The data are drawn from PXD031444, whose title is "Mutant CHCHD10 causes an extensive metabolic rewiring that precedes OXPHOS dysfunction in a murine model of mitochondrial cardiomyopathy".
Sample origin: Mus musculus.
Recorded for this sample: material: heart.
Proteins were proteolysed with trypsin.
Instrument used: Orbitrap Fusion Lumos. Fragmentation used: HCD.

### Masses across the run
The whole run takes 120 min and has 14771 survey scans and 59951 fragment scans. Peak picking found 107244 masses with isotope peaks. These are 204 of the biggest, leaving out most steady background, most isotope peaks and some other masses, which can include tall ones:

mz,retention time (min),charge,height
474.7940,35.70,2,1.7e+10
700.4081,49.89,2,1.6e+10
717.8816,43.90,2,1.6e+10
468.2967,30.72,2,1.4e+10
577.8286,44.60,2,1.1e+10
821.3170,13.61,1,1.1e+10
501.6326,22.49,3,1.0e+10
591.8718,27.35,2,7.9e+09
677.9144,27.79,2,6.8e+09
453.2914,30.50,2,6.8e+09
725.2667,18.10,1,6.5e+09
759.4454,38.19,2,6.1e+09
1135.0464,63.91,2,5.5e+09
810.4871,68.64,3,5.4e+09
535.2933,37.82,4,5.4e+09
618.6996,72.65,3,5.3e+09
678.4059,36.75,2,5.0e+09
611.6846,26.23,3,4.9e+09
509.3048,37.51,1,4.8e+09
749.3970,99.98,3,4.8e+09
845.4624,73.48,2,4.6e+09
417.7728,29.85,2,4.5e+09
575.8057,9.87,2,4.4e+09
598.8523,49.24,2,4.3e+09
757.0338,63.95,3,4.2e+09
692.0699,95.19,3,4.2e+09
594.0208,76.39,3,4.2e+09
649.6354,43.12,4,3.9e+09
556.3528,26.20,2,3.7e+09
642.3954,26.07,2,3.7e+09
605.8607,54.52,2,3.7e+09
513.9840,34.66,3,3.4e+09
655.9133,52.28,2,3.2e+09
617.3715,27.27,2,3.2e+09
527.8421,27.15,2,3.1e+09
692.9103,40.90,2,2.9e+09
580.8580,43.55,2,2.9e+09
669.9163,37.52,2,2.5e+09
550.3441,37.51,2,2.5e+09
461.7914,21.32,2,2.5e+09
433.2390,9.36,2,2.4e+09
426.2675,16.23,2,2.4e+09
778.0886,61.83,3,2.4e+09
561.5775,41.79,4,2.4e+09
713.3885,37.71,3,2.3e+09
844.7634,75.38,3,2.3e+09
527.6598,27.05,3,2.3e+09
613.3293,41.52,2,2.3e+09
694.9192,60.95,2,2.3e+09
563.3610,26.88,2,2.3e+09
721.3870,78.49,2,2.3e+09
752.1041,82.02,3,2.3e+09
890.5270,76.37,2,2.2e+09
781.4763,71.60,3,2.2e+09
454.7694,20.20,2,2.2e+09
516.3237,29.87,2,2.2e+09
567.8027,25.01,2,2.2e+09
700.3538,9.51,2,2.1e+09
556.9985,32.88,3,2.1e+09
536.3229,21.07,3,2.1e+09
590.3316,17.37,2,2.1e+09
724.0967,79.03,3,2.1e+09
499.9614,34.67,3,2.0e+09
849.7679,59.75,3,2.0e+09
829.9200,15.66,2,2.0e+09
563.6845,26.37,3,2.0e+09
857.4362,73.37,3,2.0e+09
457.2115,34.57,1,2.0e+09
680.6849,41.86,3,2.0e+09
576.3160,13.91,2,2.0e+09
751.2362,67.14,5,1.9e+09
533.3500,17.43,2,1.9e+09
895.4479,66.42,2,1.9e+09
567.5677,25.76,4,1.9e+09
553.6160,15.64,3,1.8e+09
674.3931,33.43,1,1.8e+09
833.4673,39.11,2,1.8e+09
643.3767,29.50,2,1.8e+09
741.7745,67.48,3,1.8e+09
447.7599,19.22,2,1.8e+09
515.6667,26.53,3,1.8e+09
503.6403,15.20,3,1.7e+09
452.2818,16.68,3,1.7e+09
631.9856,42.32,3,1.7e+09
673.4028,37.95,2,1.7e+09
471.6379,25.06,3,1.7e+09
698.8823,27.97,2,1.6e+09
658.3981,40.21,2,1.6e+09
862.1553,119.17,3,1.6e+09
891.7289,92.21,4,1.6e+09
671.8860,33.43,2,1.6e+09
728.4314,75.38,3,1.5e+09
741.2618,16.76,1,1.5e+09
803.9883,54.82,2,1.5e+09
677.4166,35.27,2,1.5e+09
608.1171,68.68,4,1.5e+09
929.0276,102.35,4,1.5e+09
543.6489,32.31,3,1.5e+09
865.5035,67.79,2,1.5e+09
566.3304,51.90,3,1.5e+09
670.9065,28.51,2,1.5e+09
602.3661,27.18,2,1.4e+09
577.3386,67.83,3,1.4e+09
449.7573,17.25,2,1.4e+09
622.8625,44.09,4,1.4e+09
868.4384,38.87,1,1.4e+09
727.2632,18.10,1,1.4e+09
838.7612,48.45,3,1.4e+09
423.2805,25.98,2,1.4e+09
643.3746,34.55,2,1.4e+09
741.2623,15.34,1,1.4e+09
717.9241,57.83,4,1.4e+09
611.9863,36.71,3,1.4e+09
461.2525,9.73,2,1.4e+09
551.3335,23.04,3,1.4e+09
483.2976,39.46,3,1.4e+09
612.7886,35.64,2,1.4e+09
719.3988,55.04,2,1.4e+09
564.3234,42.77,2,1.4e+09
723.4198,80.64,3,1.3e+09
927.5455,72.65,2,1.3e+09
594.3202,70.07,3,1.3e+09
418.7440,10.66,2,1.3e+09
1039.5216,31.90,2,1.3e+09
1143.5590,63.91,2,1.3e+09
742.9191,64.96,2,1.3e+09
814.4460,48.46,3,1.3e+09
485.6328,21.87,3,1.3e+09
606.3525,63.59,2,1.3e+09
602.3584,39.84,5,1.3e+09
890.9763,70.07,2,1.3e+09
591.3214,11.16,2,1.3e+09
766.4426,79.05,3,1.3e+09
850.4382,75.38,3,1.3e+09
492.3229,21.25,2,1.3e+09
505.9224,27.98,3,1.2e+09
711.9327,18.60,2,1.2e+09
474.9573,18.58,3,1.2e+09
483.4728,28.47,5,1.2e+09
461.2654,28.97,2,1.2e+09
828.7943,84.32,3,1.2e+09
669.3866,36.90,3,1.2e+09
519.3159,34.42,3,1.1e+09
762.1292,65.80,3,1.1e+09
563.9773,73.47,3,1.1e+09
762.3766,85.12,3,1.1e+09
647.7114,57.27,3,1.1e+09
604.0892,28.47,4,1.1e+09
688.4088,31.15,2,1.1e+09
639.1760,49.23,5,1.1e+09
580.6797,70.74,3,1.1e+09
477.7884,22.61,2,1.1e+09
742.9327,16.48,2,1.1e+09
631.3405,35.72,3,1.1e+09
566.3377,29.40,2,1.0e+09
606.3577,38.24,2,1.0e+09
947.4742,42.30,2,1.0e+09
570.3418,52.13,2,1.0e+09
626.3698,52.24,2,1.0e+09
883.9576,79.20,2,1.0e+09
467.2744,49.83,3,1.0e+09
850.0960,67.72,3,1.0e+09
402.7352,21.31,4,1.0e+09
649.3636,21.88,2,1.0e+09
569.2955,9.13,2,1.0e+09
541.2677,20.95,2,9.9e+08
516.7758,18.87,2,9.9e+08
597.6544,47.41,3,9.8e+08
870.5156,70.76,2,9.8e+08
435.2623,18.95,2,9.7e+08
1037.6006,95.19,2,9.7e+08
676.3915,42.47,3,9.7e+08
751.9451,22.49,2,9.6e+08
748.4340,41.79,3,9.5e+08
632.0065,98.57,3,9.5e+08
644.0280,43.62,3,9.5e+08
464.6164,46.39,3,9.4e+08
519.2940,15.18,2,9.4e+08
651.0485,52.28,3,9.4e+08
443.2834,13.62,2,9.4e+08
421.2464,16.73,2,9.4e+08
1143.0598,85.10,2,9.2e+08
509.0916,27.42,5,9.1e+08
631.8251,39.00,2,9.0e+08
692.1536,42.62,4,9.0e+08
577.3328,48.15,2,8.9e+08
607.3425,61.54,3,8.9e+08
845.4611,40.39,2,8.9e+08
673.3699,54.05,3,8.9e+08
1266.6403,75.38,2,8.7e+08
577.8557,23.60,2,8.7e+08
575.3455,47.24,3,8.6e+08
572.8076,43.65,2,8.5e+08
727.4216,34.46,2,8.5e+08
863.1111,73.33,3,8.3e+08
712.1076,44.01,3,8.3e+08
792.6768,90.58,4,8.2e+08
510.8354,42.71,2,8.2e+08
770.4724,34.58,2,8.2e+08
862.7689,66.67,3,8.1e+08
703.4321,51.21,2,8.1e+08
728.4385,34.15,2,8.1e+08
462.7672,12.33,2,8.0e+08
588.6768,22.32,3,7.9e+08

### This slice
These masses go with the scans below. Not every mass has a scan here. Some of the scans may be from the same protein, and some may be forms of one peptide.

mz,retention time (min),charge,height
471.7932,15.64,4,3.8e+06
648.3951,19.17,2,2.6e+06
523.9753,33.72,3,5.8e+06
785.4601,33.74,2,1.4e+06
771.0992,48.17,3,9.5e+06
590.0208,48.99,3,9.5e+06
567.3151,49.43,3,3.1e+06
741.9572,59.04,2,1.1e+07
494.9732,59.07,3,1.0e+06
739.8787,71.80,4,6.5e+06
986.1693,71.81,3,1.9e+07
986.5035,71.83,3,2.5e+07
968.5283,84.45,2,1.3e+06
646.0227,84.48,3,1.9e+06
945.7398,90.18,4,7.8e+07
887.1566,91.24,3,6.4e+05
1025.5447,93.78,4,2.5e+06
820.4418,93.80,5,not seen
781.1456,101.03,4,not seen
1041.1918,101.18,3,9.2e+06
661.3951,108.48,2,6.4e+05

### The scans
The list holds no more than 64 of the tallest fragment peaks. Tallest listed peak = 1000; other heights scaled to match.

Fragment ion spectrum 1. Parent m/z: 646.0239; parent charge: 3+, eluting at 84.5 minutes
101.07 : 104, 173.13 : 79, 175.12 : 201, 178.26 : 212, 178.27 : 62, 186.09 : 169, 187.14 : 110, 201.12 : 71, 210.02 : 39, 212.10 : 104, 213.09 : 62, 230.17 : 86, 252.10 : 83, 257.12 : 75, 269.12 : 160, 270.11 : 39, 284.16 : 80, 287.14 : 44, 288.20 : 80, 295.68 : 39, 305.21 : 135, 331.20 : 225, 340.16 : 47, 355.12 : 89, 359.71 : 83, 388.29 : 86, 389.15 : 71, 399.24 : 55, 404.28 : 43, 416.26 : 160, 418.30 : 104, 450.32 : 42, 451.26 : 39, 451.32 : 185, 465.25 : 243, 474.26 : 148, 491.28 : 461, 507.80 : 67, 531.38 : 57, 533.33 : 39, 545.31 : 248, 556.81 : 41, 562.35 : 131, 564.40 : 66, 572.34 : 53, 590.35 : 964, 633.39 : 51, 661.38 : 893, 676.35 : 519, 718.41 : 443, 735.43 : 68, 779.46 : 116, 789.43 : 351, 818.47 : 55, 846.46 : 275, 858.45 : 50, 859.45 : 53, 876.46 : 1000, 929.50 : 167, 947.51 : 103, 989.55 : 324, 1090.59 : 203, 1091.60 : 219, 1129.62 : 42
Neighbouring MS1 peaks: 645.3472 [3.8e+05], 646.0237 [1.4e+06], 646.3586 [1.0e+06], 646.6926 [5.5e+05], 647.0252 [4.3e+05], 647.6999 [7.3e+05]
Suggested sequence: (+304.21)-GEVAGQTLSLMEQLR 99%
Protein: Glutamine--tRNA ligase (Qars1, Q8BML9)
Matched peaks: 175.12 is y1+, 288.20 is y2+, 416.26 is y3+, 545.31 is y4+, 676.35 is y5+, 789.43 is y6+, 876.46 is y7+, 989.55 is y8+, 1090.59 is y9+, 491.28 is b2+, 590.35 is b3+, 661.38 is b4+, 718.41 is b5+, 846.46 is b6+, 947.51 is b7+, 399.24 is y3-NH3+, 858.45 is y7-H2O+, 572.34 is b3-H2O+, 929.50 is b7-H2O+, 1129.62 is b9-H2O+, 562.35 is a3+, 633.39 is a4+, 818.47 is a6+, 173.13 is int. LS-CO, 186.09 is int. GQ, 201.12 is int. LS, 257.12 is int. AGQ, 269.12 is int. GQT-H2O, 287.14 is int. GQT, 389.15 is int. MEQ, 101.07 is immonium Q, 305.21 is cleaved tag, 859.45 is y7-H2O+ isotope, 1091.60 is y9+ isotope

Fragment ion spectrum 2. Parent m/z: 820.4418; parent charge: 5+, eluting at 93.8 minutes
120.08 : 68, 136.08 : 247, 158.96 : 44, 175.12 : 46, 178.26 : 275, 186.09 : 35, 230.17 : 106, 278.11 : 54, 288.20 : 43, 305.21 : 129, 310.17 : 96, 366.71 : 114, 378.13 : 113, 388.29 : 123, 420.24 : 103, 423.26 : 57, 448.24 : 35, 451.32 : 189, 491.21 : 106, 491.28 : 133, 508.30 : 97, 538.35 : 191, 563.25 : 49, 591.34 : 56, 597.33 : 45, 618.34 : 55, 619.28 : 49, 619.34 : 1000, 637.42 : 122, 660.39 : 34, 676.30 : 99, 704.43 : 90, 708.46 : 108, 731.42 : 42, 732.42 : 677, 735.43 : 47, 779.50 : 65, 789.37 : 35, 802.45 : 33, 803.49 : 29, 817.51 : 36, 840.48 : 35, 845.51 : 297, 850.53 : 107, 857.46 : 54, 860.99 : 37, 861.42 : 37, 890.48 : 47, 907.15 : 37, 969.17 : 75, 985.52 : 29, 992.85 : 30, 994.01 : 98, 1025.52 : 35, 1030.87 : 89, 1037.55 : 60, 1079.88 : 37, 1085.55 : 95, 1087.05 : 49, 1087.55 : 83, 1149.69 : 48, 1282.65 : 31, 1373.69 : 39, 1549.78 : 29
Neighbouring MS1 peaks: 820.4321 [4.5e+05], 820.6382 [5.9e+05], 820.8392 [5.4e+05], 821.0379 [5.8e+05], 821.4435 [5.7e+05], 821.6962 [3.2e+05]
Suggested sequence: (+304.21)-DAQILYNAGENK(+304.21)WGTDEDK(+304.21)FTEVLC(+57.02)LR 90%
Protein: Annexin A3 (Anxa3, O35639)
Matched peaks: 175.12 is y1+, 288.20 is y2+, 448.24 is y3+, 660.39 is y5+, 890.48 is y7+, 1037.55 is y8+, 735.43 is y9++, 857.46 is y11++, 994.01 is y14++, 1087.05 is y15++, 907.15 is y17+++, 969.17 is y19+++, 992.85 is y20+++, 1030.87 is y21+++, 420.24 is b1+, 491.28 is b2+, 619.34 is b3+, 732.42 is b4+, 845.51 is b5+, 591.34 is a3+, 704.43 is a4+, 817.51 is a5+, 186.09 is int. NA, 278.11 is int. YN, 120.08 is immonium F, 136.08 is immonium Y, 305.21 is cleaved tag, 1087.55 is y15++ isotope

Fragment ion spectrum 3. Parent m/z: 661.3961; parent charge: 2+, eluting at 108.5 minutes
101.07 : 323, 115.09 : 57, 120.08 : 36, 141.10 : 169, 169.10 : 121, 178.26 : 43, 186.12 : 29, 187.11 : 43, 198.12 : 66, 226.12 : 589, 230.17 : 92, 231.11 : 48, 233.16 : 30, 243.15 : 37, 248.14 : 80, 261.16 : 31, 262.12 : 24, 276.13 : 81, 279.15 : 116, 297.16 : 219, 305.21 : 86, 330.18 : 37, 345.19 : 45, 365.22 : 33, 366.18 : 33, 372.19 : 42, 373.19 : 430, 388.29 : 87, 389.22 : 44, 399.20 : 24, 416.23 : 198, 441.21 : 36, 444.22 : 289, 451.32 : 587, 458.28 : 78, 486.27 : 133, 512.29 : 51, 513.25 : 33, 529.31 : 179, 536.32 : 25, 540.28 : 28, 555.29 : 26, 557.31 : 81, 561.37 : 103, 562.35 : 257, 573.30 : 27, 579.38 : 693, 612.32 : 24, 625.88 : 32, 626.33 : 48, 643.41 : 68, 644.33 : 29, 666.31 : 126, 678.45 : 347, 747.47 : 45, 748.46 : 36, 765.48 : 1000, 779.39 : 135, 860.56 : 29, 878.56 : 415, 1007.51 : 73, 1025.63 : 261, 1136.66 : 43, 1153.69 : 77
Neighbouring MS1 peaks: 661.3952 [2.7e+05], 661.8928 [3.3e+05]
Suggested sequence: IC(+57.02)VALSRAK(+304.21) 90%
Protein: NFX1-type zinc finger-containing protein 1 (Znfx1, Q8R151)
Matched peaks: 451.32 is y1+, 678.45 is y3+, 765.48 is y4+, 878.56 is y5+, 373.19 is b3+, 444.22 is b4+, 557.31 is b5+, 644.33 is b6+, 747.47 is y4-H2O+, 748.46 is y4-NH3+, 860.56 is y5-H2O+, 626.33 is b6-H2O+, 345.19 is a3+, 416.23 is a4+, 529.31 is a5+

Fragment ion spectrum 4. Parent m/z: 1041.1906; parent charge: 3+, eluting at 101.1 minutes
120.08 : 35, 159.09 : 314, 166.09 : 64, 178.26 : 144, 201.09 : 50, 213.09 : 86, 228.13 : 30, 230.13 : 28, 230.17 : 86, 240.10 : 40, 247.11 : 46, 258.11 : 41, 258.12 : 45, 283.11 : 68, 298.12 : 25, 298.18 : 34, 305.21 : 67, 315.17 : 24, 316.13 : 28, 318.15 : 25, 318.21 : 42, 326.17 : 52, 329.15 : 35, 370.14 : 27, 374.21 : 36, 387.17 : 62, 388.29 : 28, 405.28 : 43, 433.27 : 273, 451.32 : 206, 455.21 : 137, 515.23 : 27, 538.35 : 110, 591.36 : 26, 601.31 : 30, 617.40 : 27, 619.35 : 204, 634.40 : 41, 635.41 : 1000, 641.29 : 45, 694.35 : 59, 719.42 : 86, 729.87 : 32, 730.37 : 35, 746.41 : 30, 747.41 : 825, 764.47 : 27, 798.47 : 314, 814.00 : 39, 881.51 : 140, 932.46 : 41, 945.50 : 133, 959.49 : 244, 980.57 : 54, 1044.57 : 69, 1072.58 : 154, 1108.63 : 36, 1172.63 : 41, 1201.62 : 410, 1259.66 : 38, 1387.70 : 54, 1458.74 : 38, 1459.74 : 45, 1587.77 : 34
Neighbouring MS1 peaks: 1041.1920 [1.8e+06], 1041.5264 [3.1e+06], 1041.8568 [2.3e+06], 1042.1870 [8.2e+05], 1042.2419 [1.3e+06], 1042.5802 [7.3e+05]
Suggested sequence: (+304.21)-QWQPDIEWAEQFSGAVM(+15.99)YPSK(+304.21) 99%
Protein: NADH dehydrogenase [ubiquinone] iron-sulfur protein 2, mitochondrial (Ndufs2, Q91WD5)
Matched peaks: 451.32 is y1+, 538.35 is y2+, 635.41 is y3+, 318.21 is y3++, 798.47 is y4+, 945.50 is y5+, 1044.57 is y6+, 1172.63 is y8+, 1259.66 is y9+, 433.27 is b1+, 619.35 is b2+, 747.41 is b3+, 959.49 is b5+, 1072.58 is b6+, 1201.62 is b7+, 1387.70 is b8+, 1458.74 is b9+, 1587.77 is b10+, 617.40 is y3-H2O+, 881.51 is y5-CH4SO+, 980.57 is y6-CH4SO+, 1108.63 is y8-CH4SO+, 405.28 is a1+, 591.36 is a2+, 719.42 is a3+, 201.09 is int. AE, 213.09 is int. PD, 228.13 is int. GAV, 230.13 is int. WA-CO, 240.10 is int. EQ-H2O, 247.11 is int. VM(+15.99), 258.11 is int. EQ, 258.12 is int. WA, 298.12 is int. EW-H2O, 315.17 is int. SGAV, 316.13 is int. EW, 318.15 is int. AVM(+15.99), 326.17 is int. PDI, 329.15 is int. AEQ, 387.17 is int. EWA, 455.21 is int. PDIE, 515.23 is int. WAEQ, 641.29 is int. PDIEW, 120.08 is immonium F, 159.09 is immonium W, 305.21 is cleaved tag, 1459.74 is b9+ isotope

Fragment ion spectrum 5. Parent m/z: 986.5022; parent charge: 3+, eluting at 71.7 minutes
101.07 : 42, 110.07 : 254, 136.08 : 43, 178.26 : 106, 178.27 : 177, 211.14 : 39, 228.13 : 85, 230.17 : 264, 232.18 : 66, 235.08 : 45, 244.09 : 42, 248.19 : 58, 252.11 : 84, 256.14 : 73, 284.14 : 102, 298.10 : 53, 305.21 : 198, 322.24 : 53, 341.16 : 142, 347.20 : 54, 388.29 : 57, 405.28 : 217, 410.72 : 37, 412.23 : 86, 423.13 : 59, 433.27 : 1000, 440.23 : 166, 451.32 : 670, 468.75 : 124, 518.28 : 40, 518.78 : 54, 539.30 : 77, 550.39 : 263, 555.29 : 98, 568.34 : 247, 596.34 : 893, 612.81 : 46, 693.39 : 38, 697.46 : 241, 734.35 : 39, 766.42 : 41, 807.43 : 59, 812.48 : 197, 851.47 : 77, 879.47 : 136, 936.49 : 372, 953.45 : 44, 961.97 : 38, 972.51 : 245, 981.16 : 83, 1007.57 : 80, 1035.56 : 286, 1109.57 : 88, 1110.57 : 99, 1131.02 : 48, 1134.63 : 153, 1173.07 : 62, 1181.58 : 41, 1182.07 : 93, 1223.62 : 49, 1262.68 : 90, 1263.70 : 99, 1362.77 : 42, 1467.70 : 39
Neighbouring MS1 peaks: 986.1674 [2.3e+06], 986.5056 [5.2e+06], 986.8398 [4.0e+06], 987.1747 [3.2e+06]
Suggested sequence: (+304.21)-QYPWGVVQVEN(+0.98)ENHC(+57.02)DFVK(+304.21) 75%; or (+304.21)-QYPWGVVQVENEN(+0.98)HC(+57.02)DFVK(+304.21) 10%; or (+304.21)-QYPWGVVQVENENHC(+57.02)DFVK(+304.21) via the M+1 peak 10%
Protein: Septin-8 (Septin8, Q8CHH9) (or a close relative)
Matched peaks under the best match: 451.32 is y1+, 550.39 is y2+, 697.46 is y3+, 812.48 is y4+, 972.51 is y5+, 1109.57 is y6+, 555.29 is y6++, 1223.62 is y7+, 1467.70 is y9+, 961.97 is y13++, 1181.58 is y17++, 433.27 is b1+, 596.34 is b2+, 693.39 is b3+, 879.47 is b4+, 936.49 is b5+, 1035.56 is b6+, 1134.63 is b7+, 1262.68 is b8+, 1131.02 is b16++, 953.45 is y13-NH3++, 1173.07 is y17-NH3++, 405.28 is a1+, 568.34 is a2+, 851.47 is a4+, 1007.57 is a6+, 228.13 is int. VQ, 244.09 is int. EN, 252.11 is int. NH, 256.14 is int. PW-CO, 284.14 is int. PW, 298.10 is int. HC(+57.02), 341.16 is int. PWG, 423.13 is int. C(+57.02)DF, 440.23 is int. PWGV, 539.30 is int. PWGVV, 101.07 is immonium Q, 110.07 is immonium H, 136.08 is immonium Y, 305.21 is cleaved tag, 1110.57 is y6+ isotope, 1263.70 is b8+ isotope

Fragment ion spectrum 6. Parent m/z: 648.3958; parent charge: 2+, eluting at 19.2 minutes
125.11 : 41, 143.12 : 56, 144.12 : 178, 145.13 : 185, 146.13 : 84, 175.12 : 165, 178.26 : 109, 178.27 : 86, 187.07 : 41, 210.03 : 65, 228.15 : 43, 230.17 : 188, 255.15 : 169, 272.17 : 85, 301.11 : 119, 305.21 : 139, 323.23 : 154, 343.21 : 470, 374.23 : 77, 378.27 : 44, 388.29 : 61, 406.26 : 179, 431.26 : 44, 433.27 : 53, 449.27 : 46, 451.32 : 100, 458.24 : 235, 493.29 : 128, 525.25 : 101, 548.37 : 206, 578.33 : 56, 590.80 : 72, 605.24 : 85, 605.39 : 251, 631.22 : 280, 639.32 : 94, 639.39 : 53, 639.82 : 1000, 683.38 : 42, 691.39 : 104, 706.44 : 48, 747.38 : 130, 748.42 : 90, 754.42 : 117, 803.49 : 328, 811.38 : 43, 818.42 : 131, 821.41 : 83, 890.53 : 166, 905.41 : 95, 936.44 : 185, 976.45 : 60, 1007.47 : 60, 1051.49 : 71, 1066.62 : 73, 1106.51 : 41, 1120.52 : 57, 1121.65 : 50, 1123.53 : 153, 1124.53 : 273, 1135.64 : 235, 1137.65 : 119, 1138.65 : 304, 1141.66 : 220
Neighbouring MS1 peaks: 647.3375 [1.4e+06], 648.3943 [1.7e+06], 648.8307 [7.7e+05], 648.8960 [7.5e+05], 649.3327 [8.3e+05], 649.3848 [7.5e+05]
Suggested sequence: (+304.21)-TSPTGPK(+304.21) 99%
Protein: Microtubule-associated protein RP/EB family member 3 (Mapre3, Q6PER3)
Matched peaks: 451.32 is y1+, 548.37 is y2+, 605.39 is y3+, 706.44 is y4+, 803.49 is y5+, 890.53 is y6+, 406.26 is b1+, 493.29 is b2+, 691.39 is b4+, 748.42 is b5+, 378.27 is a1+, 639.39 is precursor-H2O++, 305.21 is cleaved tag

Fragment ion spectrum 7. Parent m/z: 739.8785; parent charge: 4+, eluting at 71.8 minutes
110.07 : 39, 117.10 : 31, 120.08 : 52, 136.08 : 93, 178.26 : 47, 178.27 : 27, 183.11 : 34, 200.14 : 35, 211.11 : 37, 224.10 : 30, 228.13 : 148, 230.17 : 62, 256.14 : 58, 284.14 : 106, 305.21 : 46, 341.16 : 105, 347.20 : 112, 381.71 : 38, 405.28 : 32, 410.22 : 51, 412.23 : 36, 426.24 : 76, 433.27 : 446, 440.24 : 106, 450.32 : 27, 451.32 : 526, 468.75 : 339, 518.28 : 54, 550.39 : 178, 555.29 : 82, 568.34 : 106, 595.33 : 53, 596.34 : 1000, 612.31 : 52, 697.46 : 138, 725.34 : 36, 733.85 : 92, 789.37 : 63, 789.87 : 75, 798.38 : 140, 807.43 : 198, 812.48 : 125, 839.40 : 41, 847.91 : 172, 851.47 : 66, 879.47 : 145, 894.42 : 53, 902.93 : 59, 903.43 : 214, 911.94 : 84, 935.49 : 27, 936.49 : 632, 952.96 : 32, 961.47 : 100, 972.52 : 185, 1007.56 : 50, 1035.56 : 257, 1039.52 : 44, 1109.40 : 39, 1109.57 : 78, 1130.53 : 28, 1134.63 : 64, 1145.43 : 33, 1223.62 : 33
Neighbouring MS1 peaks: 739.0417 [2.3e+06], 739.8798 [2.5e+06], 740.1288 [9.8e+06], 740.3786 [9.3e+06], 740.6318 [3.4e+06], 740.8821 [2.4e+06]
Suggested sequence: (+304.21)-QYPWGVVQVENENHC(+57.02)DFVK(+304.21) 99%
Protein: Septin-8 (Septin8, Q8CHH9) (or a close relative)
Matched peaks: 451.32 is y1+, 550.39 is y2+, 697.46 is y3+, 812.48 is y4+, 972.52 is y5+, 1109.57 is y6+, 555.29 is y6++, 1223.62 is y7+, 612.31 is y7++, 733.85 is y9++, 798.38 is y10++, 847.91 is y11++, 911.94 is y12++, 961.47 is y13++, 1039.52 is y15++, 433.27 is b1+, 596.34 is b2+, 879.47 is b4+, 936.49 is b5+, 1035.56 is b6+, 1134.63 is b7+, 1130.53 is b16++, 725.34 is y9-NH3++, 789.37 is y10-H2O++, 789.87 is y10-NH3++, 839.40 is y11-NH3++, 902.93 is y12-H2O++, 903.43 is y12-NH3++, 952.96 is y13-NH3++, 405.28 is a1+, 568.34 is a2+, 851.47 is a4+, 1007.56 is a6+, 200.14 is int. VQ-CO, 228.13 is int. VQ, 256.14 is int. PW-CO, 284.14 is int. PW, 341.16 is int. PWG, 110.07 is immonium H, 120.08 is immonium F, 136.08 is immonium Y, 305.21 is cleaved tag

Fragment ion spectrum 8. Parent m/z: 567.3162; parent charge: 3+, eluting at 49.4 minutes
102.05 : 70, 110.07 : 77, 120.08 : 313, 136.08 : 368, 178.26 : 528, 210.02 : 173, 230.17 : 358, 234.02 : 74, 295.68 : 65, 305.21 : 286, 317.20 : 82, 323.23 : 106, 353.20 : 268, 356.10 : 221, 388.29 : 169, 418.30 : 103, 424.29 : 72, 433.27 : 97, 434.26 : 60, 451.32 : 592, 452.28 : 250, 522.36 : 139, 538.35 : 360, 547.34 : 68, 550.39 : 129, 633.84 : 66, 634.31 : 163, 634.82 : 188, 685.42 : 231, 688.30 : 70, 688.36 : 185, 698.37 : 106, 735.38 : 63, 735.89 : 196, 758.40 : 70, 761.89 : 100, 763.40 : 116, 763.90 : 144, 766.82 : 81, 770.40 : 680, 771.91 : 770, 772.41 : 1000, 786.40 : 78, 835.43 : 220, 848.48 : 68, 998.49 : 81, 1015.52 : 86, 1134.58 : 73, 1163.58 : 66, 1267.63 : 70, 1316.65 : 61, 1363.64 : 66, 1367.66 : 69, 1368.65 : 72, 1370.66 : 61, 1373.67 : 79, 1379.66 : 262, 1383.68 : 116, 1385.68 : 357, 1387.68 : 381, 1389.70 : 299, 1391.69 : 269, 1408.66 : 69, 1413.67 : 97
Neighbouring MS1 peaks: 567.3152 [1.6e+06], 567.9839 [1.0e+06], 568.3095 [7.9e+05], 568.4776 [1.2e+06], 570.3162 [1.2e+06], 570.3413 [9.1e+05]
Suggested sequence: (+304.21)-ERDFYFSK(+304.21) 99%
Protein: Microtubule-associated protein RP/EB family member 3 (Mapre3, Q6PER3)
Matched peaks: 451.32 is y1+, 538.35 is y2+, 685.42 is y3+, 848.48 is y4+, 633.84 is y7++, 434.26 is b1+, 295.68 is b2++, 353.20 is b3++, 1015.52 is b5+, 688.36 is b3-NH3+, 835.43 is b4-NH3+, 998.49 is b5-NH3+, 102.05 is immonium E, 120.08 is immonium F, 136.08 is immonium Y, 305.21 is cleaved tag

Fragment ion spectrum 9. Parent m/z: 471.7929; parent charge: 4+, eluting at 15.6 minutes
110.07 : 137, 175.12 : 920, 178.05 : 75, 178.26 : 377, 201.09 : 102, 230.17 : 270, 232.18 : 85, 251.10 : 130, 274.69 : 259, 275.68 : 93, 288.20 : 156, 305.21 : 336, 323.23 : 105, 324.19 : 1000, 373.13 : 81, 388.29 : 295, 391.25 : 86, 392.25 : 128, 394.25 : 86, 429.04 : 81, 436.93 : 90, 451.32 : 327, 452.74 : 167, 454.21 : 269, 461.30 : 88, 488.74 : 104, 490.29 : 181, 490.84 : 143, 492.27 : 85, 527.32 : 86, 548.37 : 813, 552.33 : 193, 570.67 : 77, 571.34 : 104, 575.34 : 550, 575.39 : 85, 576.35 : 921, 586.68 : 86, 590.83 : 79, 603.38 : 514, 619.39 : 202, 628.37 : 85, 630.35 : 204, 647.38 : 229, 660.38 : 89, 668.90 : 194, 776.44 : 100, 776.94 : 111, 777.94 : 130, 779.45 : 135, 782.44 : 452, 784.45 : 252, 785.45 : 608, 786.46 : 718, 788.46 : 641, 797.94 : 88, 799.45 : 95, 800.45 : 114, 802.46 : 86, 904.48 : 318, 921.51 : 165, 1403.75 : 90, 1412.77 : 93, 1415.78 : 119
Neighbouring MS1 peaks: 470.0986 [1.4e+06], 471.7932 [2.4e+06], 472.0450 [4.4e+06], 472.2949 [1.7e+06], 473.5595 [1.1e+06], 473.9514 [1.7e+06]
Suggested sequence: (+304.21)-RADAGEK(+304.21)PK(+304.21) 99%
Protein: Glutamine--tRNA ligase (Qars1, Q8BML9)
Matched peaks: 451.32 is y1+, 548.37 is y2+, 274.69 is y2++, 490.84 is y3++, 619.39 is y6++, 647.38 is b3+, 324.19 is b3++, 904.48 is b6+, 452.74 is b6++, 668.90 is b7++, 630.35 is b3-NH3+, 660.38 is b7-NH3++, 373.13 is int. DAGE, 305.21 is cleaved tag

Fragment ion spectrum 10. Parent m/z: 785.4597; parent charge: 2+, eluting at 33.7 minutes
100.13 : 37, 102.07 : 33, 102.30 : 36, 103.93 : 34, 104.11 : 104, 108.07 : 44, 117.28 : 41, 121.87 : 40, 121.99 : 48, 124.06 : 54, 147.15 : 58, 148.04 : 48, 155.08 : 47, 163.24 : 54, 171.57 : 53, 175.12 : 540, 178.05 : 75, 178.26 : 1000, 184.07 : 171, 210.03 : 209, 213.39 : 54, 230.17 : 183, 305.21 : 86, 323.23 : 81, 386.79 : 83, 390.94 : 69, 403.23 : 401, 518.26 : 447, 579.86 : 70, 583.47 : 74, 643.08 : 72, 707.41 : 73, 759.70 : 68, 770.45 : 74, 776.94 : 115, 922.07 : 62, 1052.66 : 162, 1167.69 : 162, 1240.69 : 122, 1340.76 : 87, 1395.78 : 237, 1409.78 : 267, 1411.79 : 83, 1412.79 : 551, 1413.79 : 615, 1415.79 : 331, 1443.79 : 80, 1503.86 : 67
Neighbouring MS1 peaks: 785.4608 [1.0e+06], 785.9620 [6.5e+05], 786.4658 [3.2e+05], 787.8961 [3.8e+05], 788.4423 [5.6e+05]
Suggested sequence: (+304.21)-LSK(+304.21)DDIDR 85%
Protein: Heat shock-related 70 kDa protein 2 (Hspa2, P17156)
Matched peaks: 175.12 is y1+, 403.23 is y3+, 518.26 is y4+, 1052.66 is b4+, 1167.69 is b5+, 776.94 is precursor-NH3++, 305.21 is cleaved tag

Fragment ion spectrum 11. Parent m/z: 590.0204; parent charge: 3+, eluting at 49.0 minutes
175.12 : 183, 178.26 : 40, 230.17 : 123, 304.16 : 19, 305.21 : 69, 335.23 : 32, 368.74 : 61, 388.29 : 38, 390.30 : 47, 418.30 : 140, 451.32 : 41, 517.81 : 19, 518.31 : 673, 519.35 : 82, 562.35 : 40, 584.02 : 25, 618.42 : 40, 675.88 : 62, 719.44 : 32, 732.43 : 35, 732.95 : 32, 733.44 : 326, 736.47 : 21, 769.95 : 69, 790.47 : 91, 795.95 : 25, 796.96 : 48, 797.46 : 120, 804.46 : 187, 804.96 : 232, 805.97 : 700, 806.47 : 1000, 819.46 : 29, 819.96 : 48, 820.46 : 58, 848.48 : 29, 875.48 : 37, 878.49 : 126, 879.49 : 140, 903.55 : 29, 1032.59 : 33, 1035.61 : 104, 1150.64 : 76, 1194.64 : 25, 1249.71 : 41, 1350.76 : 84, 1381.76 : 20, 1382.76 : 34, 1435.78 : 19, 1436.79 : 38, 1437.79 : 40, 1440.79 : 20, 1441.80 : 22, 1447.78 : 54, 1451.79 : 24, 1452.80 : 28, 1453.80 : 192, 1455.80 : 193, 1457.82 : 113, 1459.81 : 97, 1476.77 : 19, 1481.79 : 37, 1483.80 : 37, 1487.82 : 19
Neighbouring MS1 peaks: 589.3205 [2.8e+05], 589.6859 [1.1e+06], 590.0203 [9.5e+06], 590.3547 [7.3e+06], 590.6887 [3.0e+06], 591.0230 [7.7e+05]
Suggested sequence: (+304.21)-LTVDGLEK(+304.21)ER 99%
Protein: Microtubule-associated protein RP/EB family member 3 (Mapre3, Q6PER3)
Matched peaks: 175.12 is y1+, 304.16 is y2+, 736.47 is y3+, 368.74 is y3++, 1035.61 is y6+, 518.31 is y6++, 1150.64 is y7+, 1249.71 is y8+, 1350.76 is y9+, 675.88 is y9++, 418.30 is b1+, 519.35 is b2+, 618.42 is b3+, 733.44 is b4+, 790.47 is b5+, 903.55 is b6+, 1032.59 is b7+, 732.95 is b8++, 719.44 is y3-NH3+, 848.48 is y4-NH3+, 390.30 is a1+, 584.02 is precursor-H2O+++, 305.21 is cleaved tag

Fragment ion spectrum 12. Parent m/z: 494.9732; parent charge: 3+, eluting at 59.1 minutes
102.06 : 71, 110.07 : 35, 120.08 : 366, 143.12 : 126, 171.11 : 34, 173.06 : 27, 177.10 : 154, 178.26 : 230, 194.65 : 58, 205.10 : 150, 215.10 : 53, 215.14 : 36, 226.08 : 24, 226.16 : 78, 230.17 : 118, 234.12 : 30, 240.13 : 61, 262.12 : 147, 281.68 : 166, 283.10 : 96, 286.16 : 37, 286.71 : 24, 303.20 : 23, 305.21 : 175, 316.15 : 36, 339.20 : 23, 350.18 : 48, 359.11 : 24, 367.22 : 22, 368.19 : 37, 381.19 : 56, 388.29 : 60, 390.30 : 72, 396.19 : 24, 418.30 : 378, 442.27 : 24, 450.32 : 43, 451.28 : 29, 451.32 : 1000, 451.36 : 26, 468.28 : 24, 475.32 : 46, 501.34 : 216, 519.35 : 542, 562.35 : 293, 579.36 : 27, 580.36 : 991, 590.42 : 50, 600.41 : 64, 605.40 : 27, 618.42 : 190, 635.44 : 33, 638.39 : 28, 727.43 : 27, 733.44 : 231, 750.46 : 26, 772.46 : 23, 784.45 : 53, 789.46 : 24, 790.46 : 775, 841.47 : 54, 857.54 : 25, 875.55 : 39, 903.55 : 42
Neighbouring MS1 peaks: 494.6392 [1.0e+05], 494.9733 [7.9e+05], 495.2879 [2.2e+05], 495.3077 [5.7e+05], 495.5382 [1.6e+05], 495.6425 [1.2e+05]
Compared with scan 11, this peptide measures about 285.14 Da lighter. Recurring here: that scan's b1+, b2+, b3+, b4+, b5+ and b6+. Moved by the same mass, divided by the ion's charge: that scan's y3+ to 451.32 (y1+ here), y3++ to 226.16 (y1++ here), y6+ to 750.46 (y4+ here).
Suggested sequence: (+304.21)-LTVDGLEK(+304.21) 99%
Protein: Microtubule-associated protein RP/EB family member 3 (Mapre3, Q6PER3)
Matched peaks: 451.32 is y1+, 226.16 is y1++, 580.36 is y2+, 750.46 is y4+, 418.30 is b1+, 519.35 is b2+, 618.42 is b3+, 733.44 is b4+, 790.46 is b5+, 903.55 is b6+, 562.35 is y2-H2O+, 281.68 is y2-H2O++, 367.22 is y4-NH3++, 501.34 is b2-H2O+, 600.41 is b3-H2O+, 772.46 is b5-H2O+, 390.30 is a1+, 590.42 is a3+, 875.55 is a6+, 143.12 is int. GL-CO, 171.11 is int. GL, 173.06 is int. DG, 215.10 is int. VD, 316.15 is int. TVD, 102.06 is immonium E, 305.21 is cleaved tag

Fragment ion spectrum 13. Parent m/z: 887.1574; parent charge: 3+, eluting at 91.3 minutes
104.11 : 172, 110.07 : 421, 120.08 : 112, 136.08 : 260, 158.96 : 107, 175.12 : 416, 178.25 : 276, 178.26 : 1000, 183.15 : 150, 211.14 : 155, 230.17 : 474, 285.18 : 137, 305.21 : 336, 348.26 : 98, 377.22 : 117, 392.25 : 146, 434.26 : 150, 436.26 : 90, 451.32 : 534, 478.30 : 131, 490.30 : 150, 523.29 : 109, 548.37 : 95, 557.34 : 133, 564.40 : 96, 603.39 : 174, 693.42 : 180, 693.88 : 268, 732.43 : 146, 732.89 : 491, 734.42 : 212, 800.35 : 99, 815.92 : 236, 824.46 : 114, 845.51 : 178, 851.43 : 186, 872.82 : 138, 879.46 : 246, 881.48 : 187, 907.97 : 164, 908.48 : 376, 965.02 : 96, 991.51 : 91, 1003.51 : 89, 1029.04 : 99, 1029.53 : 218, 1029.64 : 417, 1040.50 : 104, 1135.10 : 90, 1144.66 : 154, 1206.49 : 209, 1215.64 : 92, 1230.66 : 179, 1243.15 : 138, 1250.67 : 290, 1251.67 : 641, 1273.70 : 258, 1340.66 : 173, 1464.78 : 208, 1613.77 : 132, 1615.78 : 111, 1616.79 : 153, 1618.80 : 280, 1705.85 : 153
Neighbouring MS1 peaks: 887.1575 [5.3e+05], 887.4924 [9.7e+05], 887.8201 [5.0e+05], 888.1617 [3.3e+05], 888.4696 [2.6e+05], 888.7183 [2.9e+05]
Suggested sequence: (+304.21)-SMK(+304.21)GTGTDEDALIEILTTR 99%
Protein: Annexin A3 (Anxa3, O35639)
Matched peaks: 175.12 is y1+, 377.22 is y3+, 490.30 is y4+, 603.39 is y5+, 732.43 is y6+, 845.51 is y7+, 1029.64 is y9+, 1144.66 is y10+, 1273.70 is y11+, 392.25 is b1+, 523.29 is b2+, 478.30 is b3++, 557.34 is b5++, 693.88 is b8++, 815.92 is b10++, 851.43 is b11++, 907.97 is b12++, 1029.04 is b14++, 881.48 is precursor-NH3+++, 305.21 is cleaved tag, 1029.53 is b14++ isotope

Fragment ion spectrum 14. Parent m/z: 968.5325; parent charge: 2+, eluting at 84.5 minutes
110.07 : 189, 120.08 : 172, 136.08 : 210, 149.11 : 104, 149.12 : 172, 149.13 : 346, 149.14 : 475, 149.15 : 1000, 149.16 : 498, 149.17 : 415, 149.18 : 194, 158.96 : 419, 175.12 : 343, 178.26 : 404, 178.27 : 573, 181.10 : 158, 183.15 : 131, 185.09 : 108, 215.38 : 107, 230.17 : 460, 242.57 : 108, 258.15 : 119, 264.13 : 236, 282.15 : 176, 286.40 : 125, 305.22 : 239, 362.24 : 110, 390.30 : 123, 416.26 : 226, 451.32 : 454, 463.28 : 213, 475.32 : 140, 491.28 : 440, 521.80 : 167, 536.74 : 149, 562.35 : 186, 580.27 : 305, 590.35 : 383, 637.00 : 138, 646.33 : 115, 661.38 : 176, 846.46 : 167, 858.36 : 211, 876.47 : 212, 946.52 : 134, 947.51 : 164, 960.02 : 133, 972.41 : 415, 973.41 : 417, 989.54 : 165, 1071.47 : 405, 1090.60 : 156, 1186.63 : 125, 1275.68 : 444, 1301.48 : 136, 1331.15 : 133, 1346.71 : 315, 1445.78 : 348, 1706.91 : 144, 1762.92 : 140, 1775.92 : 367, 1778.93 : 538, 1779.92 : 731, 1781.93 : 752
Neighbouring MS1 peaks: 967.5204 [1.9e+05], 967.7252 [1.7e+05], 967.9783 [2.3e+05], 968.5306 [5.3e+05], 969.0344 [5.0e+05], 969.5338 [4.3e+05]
The same neutral mass as scan 1, in a different charge state and at about the same time. Shared peaks include that scan's b4+, b6+, b7+, y1+, y3+, y7+, y8+ and y9+.
Suggested sequence: (+304.21)-GEVAGQTLSLMEQLR 99%
Protein: Glutamine--tRNA ligase (Qars1, Q8BML9)
Matched peaks: 175.12 is y1+, 416.26 is y3+, 876.47 is y7+, 989.54 is y8+, 1090.60 is y9+, 1275.68 is y11+, 1346.71 is y12+, 1445.78 is y13+, 362.24 is b1+, 491.28 is b2+, 590.35 is b3+, 661.38 is b4+, 846.46 is b6+, 947.51 is b7+, 463.28 is a2+, 562.35 is a3+, 960.02 is precursor-NH3++, 305.22 is cleaved tag

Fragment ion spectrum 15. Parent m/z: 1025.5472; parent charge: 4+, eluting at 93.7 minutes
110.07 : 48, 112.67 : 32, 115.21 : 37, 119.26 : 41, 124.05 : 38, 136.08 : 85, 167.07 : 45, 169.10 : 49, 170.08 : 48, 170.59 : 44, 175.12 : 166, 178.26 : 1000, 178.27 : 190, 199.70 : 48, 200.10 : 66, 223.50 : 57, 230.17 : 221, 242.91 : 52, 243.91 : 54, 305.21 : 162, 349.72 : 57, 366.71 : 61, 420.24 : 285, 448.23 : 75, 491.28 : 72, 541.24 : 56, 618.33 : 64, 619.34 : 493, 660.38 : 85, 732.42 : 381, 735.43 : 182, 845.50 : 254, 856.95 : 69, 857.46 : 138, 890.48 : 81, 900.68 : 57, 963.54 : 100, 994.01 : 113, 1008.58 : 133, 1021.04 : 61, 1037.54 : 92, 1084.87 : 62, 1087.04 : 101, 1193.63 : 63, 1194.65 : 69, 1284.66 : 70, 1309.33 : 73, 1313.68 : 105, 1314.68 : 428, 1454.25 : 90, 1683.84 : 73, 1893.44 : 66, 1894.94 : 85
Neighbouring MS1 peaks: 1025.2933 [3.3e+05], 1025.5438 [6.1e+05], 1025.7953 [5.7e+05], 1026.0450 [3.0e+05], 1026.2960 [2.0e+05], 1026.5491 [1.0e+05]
Suggested sequence: (+304.21)-DAQILYNAGENK(+304.21)WGTDEDK(+304.21)FTEVLC(+57.02)LR via the M+1 peak 95%
Protein: Annexin A3 (Anxa3, O35639)
Matched peaks: 175.12 is y1+, 448.23 is y3+, 660.38 is y5+, 890.48 is y7+, 1037.54 is y8+, 735.43 is y9++, 857.46 is y11++, 994.01 is y14++, 1087.04 is y15++, 1683.84 is y23++, 420.24 is b1+, 491.28 is b2+, 619.34 is b3+, 732.42 is b4+, 845.50 is b5+, 1008.58 is b6+, 1193.63 is b8+, 963.54 is b12++, 1021.04 is precursor-NH3++++, 200.10 is int. AQ, 136.08 is immonium Y, 305.21 is cleaved tag

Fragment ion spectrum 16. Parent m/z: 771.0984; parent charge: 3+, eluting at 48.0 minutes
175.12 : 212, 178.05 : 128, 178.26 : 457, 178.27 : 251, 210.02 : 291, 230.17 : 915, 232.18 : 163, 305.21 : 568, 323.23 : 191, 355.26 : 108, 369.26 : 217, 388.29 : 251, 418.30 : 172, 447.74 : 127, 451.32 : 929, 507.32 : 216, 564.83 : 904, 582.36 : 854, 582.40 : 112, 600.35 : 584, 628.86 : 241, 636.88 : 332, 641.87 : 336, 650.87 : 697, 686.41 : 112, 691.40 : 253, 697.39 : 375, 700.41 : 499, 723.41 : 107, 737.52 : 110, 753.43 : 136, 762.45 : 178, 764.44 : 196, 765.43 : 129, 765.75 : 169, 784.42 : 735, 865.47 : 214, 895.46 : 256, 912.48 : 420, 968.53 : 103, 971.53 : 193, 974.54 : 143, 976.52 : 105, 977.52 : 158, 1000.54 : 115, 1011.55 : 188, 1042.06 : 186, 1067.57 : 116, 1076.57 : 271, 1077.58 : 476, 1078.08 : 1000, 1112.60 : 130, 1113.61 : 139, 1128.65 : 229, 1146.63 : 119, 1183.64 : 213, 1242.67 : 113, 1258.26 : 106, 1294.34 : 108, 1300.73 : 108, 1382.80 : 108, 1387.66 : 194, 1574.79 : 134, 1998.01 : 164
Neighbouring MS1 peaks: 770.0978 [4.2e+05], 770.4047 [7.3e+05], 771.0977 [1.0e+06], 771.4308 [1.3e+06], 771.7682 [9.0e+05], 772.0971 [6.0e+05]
Suggested sequence: (+304.21)-K(+304.21)FEDATVQSDMK(+304.21) 99%
Protein: Heat shock-related 70 kDa protein 2 (Hspa2, P17156)
Matched peaks: 451.32 is y1+, 582.36 is y2+, 697.39 is y3+, 784.42 is y4+, 912.48 is y5+, 1011.55 is y6+, 1112.60 is y7+, 1183.64 is y8+, 1574.79 is y11+, 737.52 is b1+, 369.26 is b1++, 507.32 is b3++, 1128.65 is b4+, 564.83 is b4++, 600.35 is b5++, 1300.73 is b6+, 650.87 is b6++, 700.41 is b7++, 764.44 is b8++, 865.47 is b10++, 895.46 is y5-NH3+, 447.74 is y5-H2O++, 641.87 is b6-H2O++, 1382.80 is b7-NH3+, 691.40 is b7-H2O++, 765.43 is precursor-NH3+++, 305.21 is cleaved tag, 1113.61 is y7+ isotope

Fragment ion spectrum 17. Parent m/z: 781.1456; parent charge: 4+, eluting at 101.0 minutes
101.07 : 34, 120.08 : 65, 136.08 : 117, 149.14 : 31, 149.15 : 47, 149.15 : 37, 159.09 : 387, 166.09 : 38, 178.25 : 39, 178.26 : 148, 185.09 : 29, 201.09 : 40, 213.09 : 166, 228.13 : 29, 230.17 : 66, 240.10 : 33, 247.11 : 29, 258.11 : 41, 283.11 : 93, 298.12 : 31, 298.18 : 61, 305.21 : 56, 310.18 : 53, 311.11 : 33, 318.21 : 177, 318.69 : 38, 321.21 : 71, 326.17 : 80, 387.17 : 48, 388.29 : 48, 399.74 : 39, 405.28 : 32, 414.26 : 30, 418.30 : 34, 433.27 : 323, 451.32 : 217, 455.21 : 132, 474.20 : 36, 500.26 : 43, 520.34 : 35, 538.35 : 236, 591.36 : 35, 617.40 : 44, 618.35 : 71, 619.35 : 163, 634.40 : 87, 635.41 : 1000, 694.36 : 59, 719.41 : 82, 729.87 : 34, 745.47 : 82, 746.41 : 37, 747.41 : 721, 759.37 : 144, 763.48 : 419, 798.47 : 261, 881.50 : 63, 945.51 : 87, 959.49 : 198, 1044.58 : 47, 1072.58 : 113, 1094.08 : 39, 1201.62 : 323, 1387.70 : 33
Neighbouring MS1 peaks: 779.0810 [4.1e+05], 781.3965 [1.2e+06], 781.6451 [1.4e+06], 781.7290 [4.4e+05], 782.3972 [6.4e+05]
The same neutral mass as scan 4, in a different charge state and at about the same time. Recurring here: that scan's b8+, y1+, y2+, y3+, y3++, y4+, y5+ and y6+.
Suggested sequence: (+304.21)-QWQPDIEWAEQFSGAVM(+15.99)YPSK(+304.21) 99%
Protein: NADH dehydrogenase [ubiquinone] iron-sulfur protein 2, mitochondrial (Ndufs2, Q91WD5)
Matched peaks: 451.32 is y1+, 538.35 is y2+, 635.41 is y3+, 318.21 is y3++, 798.47 is y4+, 399.74 is y4++, 945.51 is y5+, 1044.58 is y6+, 433.27 is b1+, 619.35 is b2+, 747.41 is b3+, 959.49 is b5+, 1072.58 is b6+, 1201.62 is b7+, 1387.70 is b8+, 520.34 is y2-H2O+, 617.40 is y3-H2O+, 881.50 is y5-CH4SO+, 405.28 is a1+, 591.36 is a2+, 719.41 is a3+, 185.09 is int. PS, 201.09 is int. AE, 213.09 is int. PD, 228.13 is int. GAV, 240.10 is int. EQ-H2O, 247.11 is int. VM(+15.99), 258.11 is int. EQ, 283.11 is int. M(+15.99)Y-CO, 311.11 is int. M(+15.99)Y, 326.17 is int. PDI, 387.17 is int. EWA, 455.21 is int. PDIE, 101.07 is immonium Q, 120.08 is immonium F, 136.08 is immonium Y, 159.09 is immonium W, 305.21 is cleaved tag

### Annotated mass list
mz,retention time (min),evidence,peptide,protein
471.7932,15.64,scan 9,(+304.21)-RADAGEK(+304.21)PK(+304.21),Qars1
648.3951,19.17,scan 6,(+304.21)-TSPTGPK(+304.21),Mapre3
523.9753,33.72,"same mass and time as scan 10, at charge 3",(+304.21)-LSK(+304.21)DDIDR,Hspa2
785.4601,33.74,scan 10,(+304.21)-LSK(+304.21)DDIDR,Hspa2
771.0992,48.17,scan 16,(+304.21)-K(+304.21)FEDATVQSDMK(+304.21),Hspa2
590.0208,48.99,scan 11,(+304.21)-LTVDGLEK(+304.21)ER,Mapre3
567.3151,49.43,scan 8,(+304.21)-ERDFYFSK(+304.21),Mapre3
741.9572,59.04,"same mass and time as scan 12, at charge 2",(+304.21)-LTVDGLEK(+304.21),Mapre3
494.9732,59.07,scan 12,(+304.21)-LTVDGLEK(+304.21),Mapre3
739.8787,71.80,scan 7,(+304.21)-QYPWGVVQVENENHC(+57.02)DFVK(+304.21),Septin8 (or a close relative)
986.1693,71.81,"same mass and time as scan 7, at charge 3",(+304.21)-QYPWGVVQVENENHC(+57.02)DFVK(+304.21),Septin8 (or a close relative)
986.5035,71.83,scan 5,(+304.21)-QYPWGVVQVEN(+0.98)ENHC(+57.02)DFVK(+304.21) (modification uncertain),Septin8 (or a close relative)
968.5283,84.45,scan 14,(+304.21)-GEVAGQTLSLMEQLR,Qars1
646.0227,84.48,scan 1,(+304.21)-GEVAGQTLSLMEQLR,Qars1
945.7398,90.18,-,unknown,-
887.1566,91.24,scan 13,(+304.21)-SMK(+304.21)GTGTDEDALIEILTTR,Anxa3
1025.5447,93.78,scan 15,(+304.21)-DAQILYNAGENK(+304.21)WGTDEDK(+304.21)FTEVLC(+57.02)LR via the M+1 peak,Anxa3
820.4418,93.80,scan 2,(+304.21)-DAQILYNAGENK(+304.21)WGTDEDK(+304.21)FTEVLC(+57.02)LR,Anxa3
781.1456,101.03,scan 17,(+304.21)-QWQPDIEWAEQFSGAVM(+15.99)YPSK(+304.21),Ndufs2
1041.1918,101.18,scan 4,(+304.21)-QWQPDIEWAEQFSGAVM(+15.99)YPSK(+304.21),Ndufs2
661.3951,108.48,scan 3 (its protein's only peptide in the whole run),IC(+57.02)VALSRAK(+304.21),Znfx1 (rests on one peptide)

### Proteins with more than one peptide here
- Scans 1, 9 and 14: 2 peptides of Glutamine--tRNA ligase (Qars1, Q8BML9). These scans cover residues 211-225 and 667-675 of its 775 residues.
- Scans 2, 13 and 15: 2 peptides of Annexin A3 (Anxa3, O35639). These scans cover residues 102-120 and 178-204 of its 323 residues.
- Scans 6, 8, 11 and 12: 4 peptides of Microtubule-associated protein RP/EB family member 3 (Mapre3, Q6PER3). These scans cover residues 161-167 and 214-229 of its 281 residues.
- Scans 10 and 16: 2 peptides of Heat shock-related 70 kDa protein 2 (Hspa2, P17156). These scans cover residues 78-89 and 513-520 of its 633 residues.